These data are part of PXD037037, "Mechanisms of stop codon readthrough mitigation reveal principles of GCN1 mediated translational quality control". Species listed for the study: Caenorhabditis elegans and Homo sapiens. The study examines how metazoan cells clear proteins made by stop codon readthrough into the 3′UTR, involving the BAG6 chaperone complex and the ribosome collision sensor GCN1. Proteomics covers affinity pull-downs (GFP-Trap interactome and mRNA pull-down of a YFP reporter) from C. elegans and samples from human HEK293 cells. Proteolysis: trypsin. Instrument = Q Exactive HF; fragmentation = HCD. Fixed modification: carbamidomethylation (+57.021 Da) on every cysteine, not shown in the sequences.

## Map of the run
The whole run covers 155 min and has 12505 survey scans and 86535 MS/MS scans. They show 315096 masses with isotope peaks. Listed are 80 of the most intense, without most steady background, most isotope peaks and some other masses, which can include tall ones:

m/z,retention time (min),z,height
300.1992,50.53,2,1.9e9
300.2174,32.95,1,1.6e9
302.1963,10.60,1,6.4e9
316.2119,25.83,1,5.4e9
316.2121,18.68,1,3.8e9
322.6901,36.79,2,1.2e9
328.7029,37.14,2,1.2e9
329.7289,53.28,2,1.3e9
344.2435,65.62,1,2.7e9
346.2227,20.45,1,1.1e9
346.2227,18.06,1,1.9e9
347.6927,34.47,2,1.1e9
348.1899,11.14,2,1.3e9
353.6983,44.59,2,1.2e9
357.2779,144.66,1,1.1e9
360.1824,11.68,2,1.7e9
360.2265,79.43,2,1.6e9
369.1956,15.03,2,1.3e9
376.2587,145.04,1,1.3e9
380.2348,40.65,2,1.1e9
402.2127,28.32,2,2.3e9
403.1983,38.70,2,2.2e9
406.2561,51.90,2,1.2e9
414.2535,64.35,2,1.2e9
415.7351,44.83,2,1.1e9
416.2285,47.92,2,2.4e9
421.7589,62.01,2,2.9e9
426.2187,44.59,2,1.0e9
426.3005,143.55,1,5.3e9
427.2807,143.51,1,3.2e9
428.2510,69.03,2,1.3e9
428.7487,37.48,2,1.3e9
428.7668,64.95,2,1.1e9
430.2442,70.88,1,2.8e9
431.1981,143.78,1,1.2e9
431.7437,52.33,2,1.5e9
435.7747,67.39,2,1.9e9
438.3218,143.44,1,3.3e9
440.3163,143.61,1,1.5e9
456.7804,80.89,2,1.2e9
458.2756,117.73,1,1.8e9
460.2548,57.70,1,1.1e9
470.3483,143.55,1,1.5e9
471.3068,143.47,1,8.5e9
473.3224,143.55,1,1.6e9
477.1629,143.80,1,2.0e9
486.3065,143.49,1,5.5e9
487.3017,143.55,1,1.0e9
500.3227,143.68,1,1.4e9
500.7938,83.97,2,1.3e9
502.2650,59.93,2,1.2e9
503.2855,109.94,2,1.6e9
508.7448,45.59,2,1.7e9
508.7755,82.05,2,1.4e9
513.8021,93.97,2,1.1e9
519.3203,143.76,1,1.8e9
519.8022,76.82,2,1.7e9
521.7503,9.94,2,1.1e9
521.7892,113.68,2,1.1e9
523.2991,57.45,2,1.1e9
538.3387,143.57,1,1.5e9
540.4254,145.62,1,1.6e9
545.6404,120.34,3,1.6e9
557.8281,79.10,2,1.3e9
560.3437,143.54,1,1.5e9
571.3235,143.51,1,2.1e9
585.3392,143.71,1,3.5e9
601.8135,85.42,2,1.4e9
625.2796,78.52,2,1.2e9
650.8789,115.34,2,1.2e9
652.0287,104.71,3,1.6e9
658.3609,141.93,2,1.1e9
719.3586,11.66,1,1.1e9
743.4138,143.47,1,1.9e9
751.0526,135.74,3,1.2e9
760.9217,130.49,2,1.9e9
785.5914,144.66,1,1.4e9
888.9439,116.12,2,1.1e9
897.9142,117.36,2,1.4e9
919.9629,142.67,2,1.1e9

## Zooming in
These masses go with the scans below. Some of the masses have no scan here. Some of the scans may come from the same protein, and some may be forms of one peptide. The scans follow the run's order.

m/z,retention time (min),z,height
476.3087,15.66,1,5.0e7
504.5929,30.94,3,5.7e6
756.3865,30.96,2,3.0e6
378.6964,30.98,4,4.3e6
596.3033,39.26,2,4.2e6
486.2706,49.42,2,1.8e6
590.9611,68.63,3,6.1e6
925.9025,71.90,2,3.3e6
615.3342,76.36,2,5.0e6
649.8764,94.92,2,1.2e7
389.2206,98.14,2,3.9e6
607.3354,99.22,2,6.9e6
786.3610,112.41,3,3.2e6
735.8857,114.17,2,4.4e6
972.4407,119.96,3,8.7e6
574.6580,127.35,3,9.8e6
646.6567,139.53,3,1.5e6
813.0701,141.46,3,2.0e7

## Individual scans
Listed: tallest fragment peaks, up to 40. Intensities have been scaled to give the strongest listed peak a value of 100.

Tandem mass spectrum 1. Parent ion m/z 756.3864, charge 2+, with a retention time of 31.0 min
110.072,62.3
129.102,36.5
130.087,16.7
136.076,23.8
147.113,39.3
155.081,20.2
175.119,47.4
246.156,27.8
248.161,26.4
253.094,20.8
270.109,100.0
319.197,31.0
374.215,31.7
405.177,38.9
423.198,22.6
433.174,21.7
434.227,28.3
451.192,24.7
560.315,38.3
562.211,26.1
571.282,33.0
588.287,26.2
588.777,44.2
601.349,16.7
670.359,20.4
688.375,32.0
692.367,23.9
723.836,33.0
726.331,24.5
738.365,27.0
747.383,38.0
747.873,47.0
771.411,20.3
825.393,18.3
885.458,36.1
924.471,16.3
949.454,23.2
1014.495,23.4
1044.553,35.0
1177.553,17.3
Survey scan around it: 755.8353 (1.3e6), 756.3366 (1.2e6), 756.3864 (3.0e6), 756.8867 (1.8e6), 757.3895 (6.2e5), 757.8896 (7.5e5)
Ions assigned: Imm-H (110.07) | precursor-NH3++ (747.87) | b10-NH3++ (588.78) | y1+ (147.11) | precursor-H2O++ (747.38) | y1-H2O+ (129.10) | y9+ (1044.55) | y5+ (571.28) | y3+ (319.20) | y4+ (434.23) | y2+ (248.16) | b10-H2O++ (588.29) | b4-NH3+ (451.19) | b6-NH3+ (726.33) | y12++ (692.37) | internal VHDA (423.20) | internal HD (253.09) | y6+ (670.36) | b7-NH3+ (825.39) | y1-NH3+ (130.09) | b8-NH3+ (924.47)
Peptide matches: {"QTTHFQVVHDATK": "confident"}
Protein: Chromo domain-containing protein (cec-5, Q19973)

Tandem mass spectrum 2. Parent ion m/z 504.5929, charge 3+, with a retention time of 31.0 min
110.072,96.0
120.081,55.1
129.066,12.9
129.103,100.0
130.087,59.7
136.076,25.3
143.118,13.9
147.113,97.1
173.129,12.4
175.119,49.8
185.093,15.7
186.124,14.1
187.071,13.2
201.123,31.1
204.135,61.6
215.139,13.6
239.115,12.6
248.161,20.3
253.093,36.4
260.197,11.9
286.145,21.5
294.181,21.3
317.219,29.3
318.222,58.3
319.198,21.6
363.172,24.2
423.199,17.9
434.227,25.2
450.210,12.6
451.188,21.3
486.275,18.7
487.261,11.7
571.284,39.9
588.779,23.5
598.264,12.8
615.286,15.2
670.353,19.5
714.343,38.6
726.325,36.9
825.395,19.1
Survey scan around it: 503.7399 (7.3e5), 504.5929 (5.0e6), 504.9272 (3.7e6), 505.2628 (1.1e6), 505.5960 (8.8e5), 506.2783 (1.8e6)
The same neutral mass as scan 1, at another charge and at about the same time. The peaks in common include scan 1's y1+, y2+, y3+, y4+, y5+ and y6+.
Ions assigned: y1-H2O+ (129.10) | y1+ (147.11) | Imm-H (110.07) | y1-NH3+ (130.09) | Imm-F (120.08) | y5+ (571.28) | b6-NH3+ (726.33) | internal HD (253.09) | y4+ (434.23) | b6-H2O++ (363.17) | b10-NH3++ (588.78) | y3+ (319.20) | y5++ (286.15) | y2+ (248.16) | y6+ (670.35) | b7-NH3+ (825.40) | internal VHDA (423.20) | b5+ (615.29) | internal DA (187.07) | b5-NH3+ (598.26) | internal TH (239.12) | b4-H2O+ (450.21)
Peptide matches: {"QTTHFQVVHDATK": "confident"}
Protein: Chromo domain-containing protein (cec-5, Q19973)

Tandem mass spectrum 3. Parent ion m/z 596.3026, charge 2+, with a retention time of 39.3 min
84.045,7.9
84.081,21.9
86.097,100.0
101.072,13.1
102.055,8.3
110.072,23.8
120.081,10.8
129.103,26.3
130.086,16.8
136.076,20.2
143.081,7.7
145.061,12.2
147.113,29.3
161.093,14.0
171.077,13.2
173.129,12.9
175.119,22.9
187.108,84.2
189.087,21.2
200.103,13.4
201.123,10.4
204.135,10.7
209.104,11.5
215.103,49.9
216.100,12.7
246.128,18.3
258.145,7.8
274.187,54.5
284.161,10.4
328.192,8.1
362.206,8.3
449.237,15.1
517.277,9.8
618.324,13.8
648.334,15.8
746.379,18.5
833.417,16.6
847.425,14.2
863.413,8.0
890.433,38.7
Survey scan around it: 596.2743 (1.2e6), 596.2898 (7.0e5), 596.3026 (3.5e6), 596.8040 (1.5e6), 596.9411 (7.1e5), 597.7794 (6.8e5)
Ions assigned: Imm-L/I (86.10) | internal DV-CO (187.11) | y2+ (274.19) | internal DV (215.10) | y10+ (890.43) | y1+ (175.12) | b2+ (189.09) | y8+ (746.38) | y9+ (833.42) | a2+ (161.09) | y6+ (618.32) | b2-H2O+ (171.08) | internal SL-CO (173.13) | internal SGA (216.10) | internal GS (145.06) | internal SL (201.12) | b3-H2O+ (284.16) | y5+ (517.28) | internal SLG (258.15)
Peptide matches: {"TSLGSGATGADVR": "confident"}
Protein: PDZ domain-containing protein (lim-8, Q8MNT0)

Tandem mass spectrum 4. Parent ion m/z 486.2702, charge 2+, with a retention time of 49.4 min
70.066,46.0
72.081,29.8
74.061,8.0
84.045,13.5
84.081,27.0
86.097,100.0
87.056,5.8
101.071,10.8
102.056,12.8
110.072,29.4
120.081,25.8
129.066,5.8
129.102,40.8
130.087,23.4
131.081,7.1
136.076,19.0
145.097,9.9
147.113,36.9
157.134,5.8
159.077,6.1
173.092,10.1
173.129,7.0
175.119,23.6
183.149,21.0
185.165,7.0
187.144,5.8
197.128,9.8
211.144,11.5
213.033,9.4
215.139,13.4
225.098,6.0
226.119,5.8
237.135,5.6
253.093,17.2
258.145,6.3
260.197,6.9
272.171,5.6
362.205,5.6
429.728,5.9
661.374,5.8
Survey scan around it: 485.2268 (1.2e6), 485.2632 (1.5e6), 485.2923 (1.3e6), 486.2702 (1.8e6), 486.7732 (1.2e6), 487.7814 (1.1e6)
Ions assigned: no ion series assigned
Peptide matches: unknown

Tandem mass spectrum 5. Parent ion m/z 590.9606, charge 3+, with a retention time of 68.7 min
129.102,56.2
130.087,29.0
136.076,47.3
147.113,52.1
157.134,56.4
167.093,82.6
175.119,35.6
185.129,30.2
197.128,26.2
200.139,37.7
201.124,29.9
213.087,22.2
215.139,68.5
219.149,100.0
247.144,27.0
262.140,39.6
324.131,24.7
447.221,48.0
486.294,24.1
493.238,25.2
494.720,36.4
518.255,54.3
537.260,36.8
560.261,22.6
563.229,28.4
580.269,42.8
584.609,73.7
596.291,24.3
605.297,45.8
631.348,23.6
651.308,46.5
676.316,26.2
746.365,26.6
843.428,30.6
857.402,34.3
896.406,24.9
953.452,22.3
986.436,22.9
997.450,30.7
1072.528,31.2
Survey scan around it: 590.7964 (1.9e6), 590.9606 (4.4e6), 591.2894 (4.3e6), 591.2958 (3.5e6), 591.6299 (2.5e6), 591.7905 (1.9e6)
Ions assigned: a2+ (219.15) | y1-H2O+ (129.10) | y5+ (518.26) | y1+ (147.11) | y4+ (447.22) | y12++ (605.30) | y2+ (262.14) | y11+ (1072.53) | y8+ (843.43) | y1-NH3+ (130.09) | b2+ (247.14) | y7+ (746.37) | y12-H2O++ (596.29) | y6+ (631.35)
Peptide matches: {"VFESVHGTAPDIAGQDK": "confident"}
Protein: Probable isocitrate dehydrogenase [NAD] subunit alpha, mitochondrial (idha-1, Q93714)

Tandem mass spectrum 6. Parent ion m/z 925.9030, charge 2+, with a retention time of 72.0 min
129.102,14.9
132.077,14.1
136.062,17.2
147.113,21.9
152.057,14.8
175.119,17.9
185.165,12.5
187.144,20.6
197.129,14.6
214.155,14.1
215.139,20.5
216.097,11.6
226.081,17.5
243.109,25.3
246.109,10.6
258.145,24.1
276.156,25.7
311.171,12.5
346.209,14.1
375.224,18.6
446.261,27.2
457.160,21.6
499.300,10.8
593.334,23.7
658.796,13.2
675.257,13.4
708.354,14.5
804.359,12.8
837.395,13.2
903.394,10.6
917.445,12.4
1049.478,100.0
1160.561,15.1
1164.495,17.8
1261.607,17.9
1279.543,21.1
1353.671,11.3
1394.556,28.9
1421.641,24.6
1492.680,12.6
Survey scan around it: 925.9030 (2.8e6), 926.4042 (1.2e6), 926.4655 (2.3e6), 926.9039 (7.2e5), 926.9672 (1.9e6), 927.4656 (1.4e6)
Ions assigned: y9+ (1049.48) | y12+ (1394.56) | y4+ (446.26) | y2+ (276.16) | internal NQ (243.11) | y2-H2O+ (258.15) | y5+ (593.33) | y1+ (147.11) | internal DPDE (457.16) | y11+ (1279.54) | a2+ (187.14) | b2+ (215.14) | y3+ (375.22) | y10+ (1164.50) | y1-H2O+ (129.10) | b2-H2O+ (197.13) | y6+ (708.35) | internal PDEDFA (675.26) | y7+ (837.40) | b3-H2O+ (311.17) | internal TN (216.10)
Peptide matches: {"ITNQDDDPDEDFAVEK": "confident"}
Protein: Chromo domain-containing protein (cec-5, Q19973)

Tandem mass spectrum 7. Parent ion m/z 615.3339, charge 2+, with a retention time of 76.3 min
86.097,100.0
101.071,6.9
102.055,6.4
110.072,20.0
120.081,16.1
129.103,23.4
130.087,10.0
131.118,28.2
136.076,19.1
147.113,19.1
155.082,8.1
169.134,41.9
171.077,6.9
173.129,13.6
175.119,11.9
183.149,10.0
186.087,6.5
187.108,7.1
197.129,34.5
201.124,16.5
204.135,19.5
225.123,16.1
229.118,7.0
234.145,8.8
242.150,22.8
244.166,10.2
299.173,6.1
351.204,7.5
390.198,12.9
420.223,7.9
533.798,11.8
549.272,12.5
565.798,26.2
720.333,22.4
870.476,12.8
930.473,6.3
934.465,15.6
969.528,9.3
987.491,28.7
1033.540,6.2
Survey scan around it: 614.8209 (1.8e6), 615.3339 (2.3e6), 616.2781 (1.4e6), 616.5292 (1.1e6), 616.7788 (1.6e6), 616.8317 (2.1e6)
Ions assigned: Imm-L/I (86.10) | a2+ (169.13) | b2+ (197.13) | y11++ (565.80) | y1-H2O+ (129.10) | y2+ (204.14) | y1+ (147.11) | y9+ (934.47) | y4+ (390.20) | y11-CH4SO++ (533.80) | y1-NH3+ (130.09) | y2-NH3+ (187.11) | Imm-E (102.06) | y10+ (1033.54)
Peptide matches: {"VPVGNM(ox)LLGEGK": "confident"}
Protein: Acyl-CoA dehydrogenase family member 11 (acds-10, O01590)
Probable co-eluting peptide: IQGPIGNEWSK, charge 2, m/z 614.82; its peaks: y2+ (234.15) | b2+ (242.15) | b3+ (299.17) | y3+ (420.22) | y6+ (720.33) | y8+ (930.47) | y9+ (987.49)

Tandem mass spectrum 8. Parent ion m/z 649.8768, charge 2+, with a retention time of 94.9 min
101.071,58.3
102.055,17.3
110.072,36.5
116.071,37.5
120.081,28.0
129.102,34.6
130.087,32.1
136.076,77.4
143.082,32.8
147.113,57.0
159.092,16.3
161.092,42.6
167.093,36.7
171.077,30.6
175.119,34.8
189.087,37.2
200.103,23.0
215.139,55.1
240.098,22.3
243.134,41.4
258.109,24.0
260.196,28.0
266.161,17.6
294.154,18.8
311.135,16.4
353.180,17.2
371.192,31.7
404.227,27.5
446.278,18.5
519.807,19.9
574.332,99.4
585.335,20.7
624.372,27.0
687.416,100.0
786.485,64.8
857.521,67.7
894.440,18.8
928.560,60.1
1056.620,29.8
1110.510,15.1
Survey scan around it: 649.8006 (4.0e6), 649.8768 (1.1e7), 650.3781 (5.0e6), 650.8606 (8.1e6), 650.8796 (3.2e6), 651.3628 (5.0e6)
Ions assigned: y7+ (687.42) | y6+ (574.33) | y9+ (857.52) | y8+ (786.49) | y10+ (928.56) | Imm-Q (101.07) | a2+ (215.14) | b2+ (243.13) | y1+ (175.12) | internal AA (143.08) | b3+ (371.19) | y11+ (1056.62) | y4+ (404.23) | internal EQ (258.11) | internal QA (200.10) | internal EQ-H2O (240.10) | y11-H2O++ (519.81) | Imm-E (102.06) | b3-H2O+ (353.18)
Peptide matches: {"LEQAAVLGIGTAR": "confident"}
Protein: Beta-lactamase-related domain-containing protein (lact-4, Q21523)

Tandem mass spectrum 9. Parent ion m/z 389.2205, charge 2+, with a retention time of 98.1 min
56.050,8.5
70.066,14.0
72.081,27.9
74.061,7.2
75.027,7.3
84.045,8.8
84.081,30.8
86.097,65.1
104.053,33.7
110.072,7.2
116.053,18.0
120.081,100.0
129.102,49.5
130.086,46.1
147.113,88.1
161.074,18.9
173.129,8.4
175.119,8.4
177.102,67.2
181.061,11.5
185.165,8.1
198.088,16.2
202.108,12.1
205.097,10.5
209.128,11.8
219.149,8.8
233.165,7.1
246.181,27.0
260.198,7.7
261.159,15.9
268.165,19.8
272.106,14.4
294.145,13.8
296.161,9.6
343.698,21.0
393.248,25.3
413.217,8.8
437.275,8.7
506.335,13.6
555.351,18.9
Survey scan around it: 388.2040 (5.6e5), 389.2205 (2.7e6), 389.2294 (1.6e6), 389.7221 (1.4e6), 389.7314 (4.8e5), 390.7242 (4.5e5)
Ions assigned: no ion series assigned
Peptide matches: no confident match

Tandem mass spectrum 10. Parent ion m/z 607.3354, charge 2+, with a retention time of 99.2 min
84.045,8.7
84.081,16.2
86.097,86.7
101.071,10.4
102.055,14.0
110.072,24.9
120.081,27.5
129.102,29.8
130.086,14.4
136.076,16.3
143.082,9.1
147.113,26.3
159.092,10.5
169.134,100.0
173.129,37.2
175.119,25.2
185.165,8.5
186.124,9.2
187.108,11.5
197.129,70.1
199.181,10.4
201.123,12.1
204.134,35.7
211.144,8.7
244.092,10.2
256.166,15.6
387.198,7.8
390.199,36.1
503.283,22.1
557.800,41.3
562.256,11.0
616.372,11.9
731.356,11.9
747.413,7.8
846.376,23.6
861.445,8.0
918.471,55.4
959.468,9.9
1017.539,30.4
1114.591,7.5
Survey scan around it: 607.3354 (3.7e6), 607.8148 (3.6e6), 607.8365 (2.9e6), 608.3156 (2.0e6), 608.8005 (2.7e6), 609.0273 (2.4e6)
Against scan 7, the neutral mass is about 16.00 Da lighter. Recurring here: scan 7's b2+, y1+, y2+ and y4+. Shifted by that mass, divided by the ion's charge: scan 7's y9+ to 918.47, y10+ to 1017.54, y11++ to 557.80.
Ions assigned: a2+ (169.13) | Imm-L/I (86.10) | b2+ (197.13) | y9+ (918.47) | y11++ (557.80) | y4+ (390.20) | y2+ (204.13) | y10+ (1017.54) | y1-H2O+ (129.10) | y1+ (147.11) | y5+ (503.28) | Imm-K-NH3 (84.08) | y1-NH3+ (130.09) | Imm-E (102.06) | y6+ (616.37) | y2-NH3+ (187.11) | internal GEG (244.09) | y2-H2O+ (186.12) | Imm-E-H2O (84.05) | y8+ (861.45) | y7+ (747.41) | y11+ (1114.59)
Peptide matches: {"VPVGNMLLGEGK": "confident"}
Protein: Acyl-CoA dehydrogenase family member 11 (acds-10, O01590)

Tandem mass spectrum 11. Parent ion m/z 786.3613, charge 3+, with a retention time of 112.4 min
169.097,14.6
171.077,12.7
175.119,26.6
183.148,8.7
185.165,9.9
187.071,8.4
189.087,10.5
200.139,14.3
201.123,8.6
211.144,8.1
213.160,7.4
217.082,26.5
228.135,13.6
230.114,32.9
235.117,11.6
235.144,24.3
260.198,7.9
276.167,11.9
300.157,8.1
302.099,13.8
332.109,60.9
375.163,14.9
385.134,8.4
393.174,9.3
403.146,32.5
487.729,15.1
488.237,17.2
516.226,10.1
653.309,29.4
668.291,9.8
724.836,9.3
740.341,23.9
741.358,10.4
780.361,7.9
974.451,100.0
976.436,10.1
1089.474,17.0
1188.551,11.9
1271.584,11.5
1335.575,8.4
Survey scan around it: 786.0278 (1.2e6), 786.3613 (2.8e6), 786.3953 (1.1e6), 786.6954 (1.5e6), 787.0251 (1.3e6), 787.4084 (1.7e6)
Ions assigned: y8+ (974.45) | b3+ (332.11) | internal TQ (230.11) | b4+ (403.15) | y5+ (653.31) | y1+ (175.12) | b2+ (217.08) | y6+ (740.34) | a5+ (488.24) | y9+ (1089.47) | y8++ (487.73) | internal DDA (302.10) | y10+ (1188.55) | y3++ (235.12) | y11-CH4SO+ (1271.58) | a2+ (189.09) | b5+ (516.23) | y11++ (668.29) | internal YTQ (393.17) | y12++ (724.84) | y11+ (1335.58) | internal DA (187.07) | b4-H2O+ (385.13) | internal DAL (300.16)
Peptide matches: {"TDDALYTQIM(ox)VDPHSPSMYR selected as M+1": "confident"}
Protein: Peptidase_M13_N domain-containing protein (nep-17, O45569)

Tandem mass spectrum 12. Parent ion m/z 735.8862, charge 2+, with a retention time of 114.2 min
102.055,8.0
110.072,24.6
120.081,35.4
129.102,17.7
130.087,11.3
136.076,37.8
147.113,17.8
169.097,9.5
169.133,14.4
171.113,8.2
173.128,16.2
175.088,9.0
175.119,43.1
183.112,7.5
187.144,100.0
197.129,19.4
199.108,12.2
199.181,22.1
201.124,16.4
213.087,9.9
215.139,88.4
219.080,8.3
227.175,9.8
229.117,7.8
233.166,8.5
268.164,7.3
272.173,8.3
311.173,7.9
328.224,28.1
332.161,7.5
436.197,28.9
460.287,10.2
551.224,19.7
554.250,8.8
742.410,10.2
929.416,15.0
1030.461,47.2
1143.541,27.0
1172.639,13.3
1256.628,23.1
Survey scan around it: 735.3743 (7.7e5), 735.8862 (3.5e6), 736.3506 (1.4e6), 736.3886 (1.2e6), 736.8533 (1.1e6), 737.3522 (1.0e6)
Ions assigned: a2+ (187.14) | b2+ (215.14) | y8+ (1030.46) | y1+ (175.12) | Imm-Y (136.08) | Imm-F (120.08) | b3+ (328.22) | y9+ (1143.54) | y10+ (1256.63) | internal IL-CO (199.18) | b2-H2O+ (197.13) | y7+ (929.42) | internal IL (227.18)
Peptide matches: {"TILITNNFYTDR": "confident"}
Protein: Acyl-CoA dehydrogenase family member 11 (acds-10, O01590)

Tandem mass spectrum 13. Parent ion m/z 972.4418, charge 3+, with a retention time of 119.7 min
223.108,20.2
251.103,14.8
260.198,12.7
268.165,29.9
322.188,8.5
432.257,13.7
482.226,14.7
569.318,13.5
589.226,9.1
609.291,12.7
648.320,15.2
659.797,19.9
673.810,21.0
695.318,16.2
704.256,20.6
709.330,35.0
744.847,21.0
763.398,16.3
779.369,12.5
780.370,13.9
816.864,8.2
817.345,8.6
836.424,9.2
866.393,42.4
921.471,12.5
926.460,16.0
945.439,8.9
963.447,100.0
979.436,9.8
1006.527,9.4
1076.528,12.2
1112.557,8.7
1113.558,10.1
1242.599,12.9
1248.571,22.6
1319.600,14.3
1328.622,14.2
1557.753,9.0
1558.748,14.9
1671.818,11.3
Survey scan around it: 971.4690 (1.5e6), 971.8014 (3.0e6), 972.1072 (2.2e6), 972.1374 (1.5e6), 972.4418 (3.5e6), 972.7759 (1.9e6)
Ions assigned: no ion series assigned
Peptide matches: not identified

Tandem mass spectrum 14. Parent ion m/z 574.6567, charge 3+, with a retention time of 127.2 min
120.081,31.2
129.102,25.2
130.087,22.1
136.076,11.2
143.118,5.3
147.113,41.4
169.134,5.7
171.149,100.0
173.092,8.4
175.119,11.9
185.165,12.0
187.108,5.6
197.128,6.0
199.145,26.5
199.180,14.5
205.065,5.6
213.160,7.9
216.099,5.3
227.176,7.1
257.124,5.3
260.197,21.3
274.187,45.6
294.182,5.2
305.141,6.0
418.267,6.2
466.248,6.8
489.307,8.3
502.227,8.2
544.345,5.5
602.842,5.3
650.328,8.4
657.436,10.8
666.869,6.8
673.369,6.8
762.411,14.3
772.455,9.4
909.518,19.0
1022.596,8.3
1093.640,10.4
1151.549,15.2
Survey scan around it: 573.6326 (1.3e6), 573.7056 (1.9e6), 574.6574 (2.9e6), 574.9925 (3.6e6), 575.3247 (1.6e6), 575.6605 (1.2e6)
Ions assigned: a2+ (171.15) | y1+ (147.11) | b2+ (199.15) | y1-H2O+ (129.10) | y1-NH3+ (130.09) | y2+ (260.20) | y8+ (909.52) | internal IL-CO (199.18) | y14++ (762.41) | y6+ (657.44) | y10+ (1093.64) | y7+ (772.46) | y9+ (1022.60) | internal IL (227.18) | y12-NH3++ (666.87) | internal VS (187.11) | y5+ (544.35) | y11-NH3++ (602.84) | internal SQ (216.10) | internal QQ (257.12)
Peptide matches: {"VVSSQQAIHDLGNILK": "confident"}
Protein: Acyl-CoA dehydrogenase family member 11 (acds-10, O01590)

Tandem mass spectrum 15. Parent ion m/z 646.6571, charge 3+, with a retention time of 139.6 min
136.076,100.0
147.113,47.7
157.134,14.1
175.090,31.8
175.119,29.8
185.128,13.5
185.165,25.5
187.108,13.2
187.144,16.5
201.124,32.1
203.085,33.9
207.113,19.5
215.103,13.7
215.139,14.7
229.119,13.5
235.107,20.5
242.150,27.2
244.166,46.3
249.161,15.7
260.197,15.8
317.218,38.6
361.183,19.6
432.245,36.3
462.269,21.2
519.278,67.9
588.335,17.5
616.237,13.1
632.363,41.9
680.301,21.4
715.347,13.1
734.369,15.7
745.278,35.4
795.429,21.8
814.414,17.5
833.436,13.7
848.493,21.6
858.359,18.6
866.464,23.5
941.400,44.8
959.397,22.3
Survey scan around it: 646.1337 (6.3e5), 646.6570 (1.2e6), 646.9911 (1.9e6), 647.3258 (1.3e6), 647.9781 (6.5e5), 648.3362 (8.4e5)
Ions assigned: Imm-Y (136.08) | y5+ (519.28) | y1+ (147.11) | b8-H2O+ (941.40) | y6+ (632.36) | y3+ (317.22) | y4+ (432.25) | b6+ (745.28) | internal LS (201.12) | y8+ (866.46) | y7+ (795.43) | internal AY (235.11) | internal AY-CO (207.11) | b7+ (858.36) | y11-H2O++ (588.34) | internal IT-CO (187.14) | y2+ (260.20) | internal IT (215.14) | internal IA-CO (157.13) | internal IA (185.13) | b5+ (616.24)
Peptide matches: {"TDFDHEITIAYLSN(deam)GLK": "confident"}
Protein: Beta-lactamase-related domain-containing protein (lact-4, Q21523)

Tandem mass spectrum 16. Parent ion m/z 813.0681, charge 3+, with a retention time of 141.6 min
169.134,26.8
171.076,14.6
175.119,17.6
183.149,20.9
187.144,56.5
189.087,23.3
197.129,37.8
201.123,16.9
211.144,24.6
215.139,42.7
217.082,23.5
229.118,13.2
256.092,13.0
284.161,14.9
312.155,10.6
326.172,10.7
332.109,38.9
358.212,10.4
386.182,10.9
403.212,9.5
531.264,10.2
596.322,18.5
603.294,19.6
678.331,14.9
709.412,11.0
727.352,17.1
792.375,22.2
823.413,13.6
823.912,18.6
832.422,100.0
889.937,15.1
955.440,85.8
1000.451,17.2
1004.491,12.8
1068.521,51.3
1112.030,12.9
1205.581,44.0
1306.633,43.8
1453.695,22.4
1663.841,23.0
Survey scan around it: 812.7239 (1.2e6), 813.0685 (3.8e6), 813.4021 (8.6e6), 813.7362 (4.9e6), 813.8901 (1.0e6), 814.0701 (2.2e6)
Ions assigned: y13++ (832.42) | y7+ (955.44) | a2+ (187.14) | y8+ (1068.52) | y9+ (1205.58) | y10+ (1306.63) | b2+ (215.14) | internal SED (332.11) | b2-H2O+ (197.13) | internal PL (211.14) | internal SE (217.08) | internal TS (189.09) | y13+ (1663.84) | y11+ (1453.70) | y6+ (792.38) | internal PL-CO (183.15) | y9++ (603.29) | y13-NH3++ (823.91) | internal PLFTH (596.32) | y1+ (175.12) | y11++ (727.35) | internal DL-CO (201.12) | y14++ (889.94) | y5+ (678.33) | b3-H2O+ (284.16) | internal TS-H2O (171.08) | b14++ (823.41) | internal DL (229.12) | y18++ (1112.03) | y3-NH3+ (386.18) | internal LDP (326.17) | internal PLF (358.21) | y4+ (531.26)
Peptide matches: {"LTSEDLDPLFTHIYNFQNNR": "confident"}
Protein: Acyl-CoA dehydrogenase family member 11 (acds-10, O01590)

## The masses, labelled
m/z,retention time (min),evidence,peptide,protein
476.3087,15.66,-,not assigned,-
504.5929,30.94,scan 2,QTTHFQVVHDATK,cec-5
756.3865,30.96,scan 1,QTTHFQVVHDATK,cec-5
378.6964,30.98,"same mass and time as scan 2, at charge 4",QTTHFQVVHDATK,cec-5
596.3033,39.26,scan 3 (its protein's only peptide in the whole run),TSLGSGATGADVR,lim-8 (rests on one peptide)
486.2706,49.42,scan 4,not assigned,-
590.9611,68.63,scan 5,VFESVHGTAPDIAGQDK,idha-1
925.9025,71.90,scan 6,ITNQDDDPDEDFAVEK,cec-5
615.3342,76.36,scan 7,VPVGNM(ox)LLGEGK,acds-10
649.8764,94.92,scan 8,LEQAAVLGIGTAR,lact-4
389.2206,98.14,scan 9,not assigned,-
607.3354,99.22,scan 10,VPVGNMLLGEGK,acds-10
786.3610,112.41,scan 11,TDDALYTQIM(ox)VDPHSPSMYR selected as M+1,nep-17
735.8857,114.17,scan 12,TILITNNFYTDR,acds-10
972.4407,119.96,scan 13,not assigned,-
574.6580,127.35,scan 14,VVSSQQAIHDLGNILK,acds-10
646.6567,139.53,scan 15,TDFDHEITIAYLSN(deam)GLK,lact-4
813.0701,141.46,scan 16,LTSEDLDPLFTHIYNFQNNR,acds-10

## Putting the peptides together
- Scans 1, 2 and 6: 2 peptides of Chromo domain-containing protein (cec-5, Q19973). These scans cover residues 20-32 and 104-119 of its 374 residues.
- Scans 7, 10, 12, 14 and 16: 4 peptides of Acyl-CoA dehydrogenase family member 11 (acds-10, O01590). These scans cover residues 57-76, 114-125, 196-211 and 820-831 of its 985 residues.
- Scans 8 and 15: 2 peptides of Beta-lactamase-related domain-containing protein (lact-4, Q21523). These scans cover residues 303-315 and 388-404 of its 429 residues.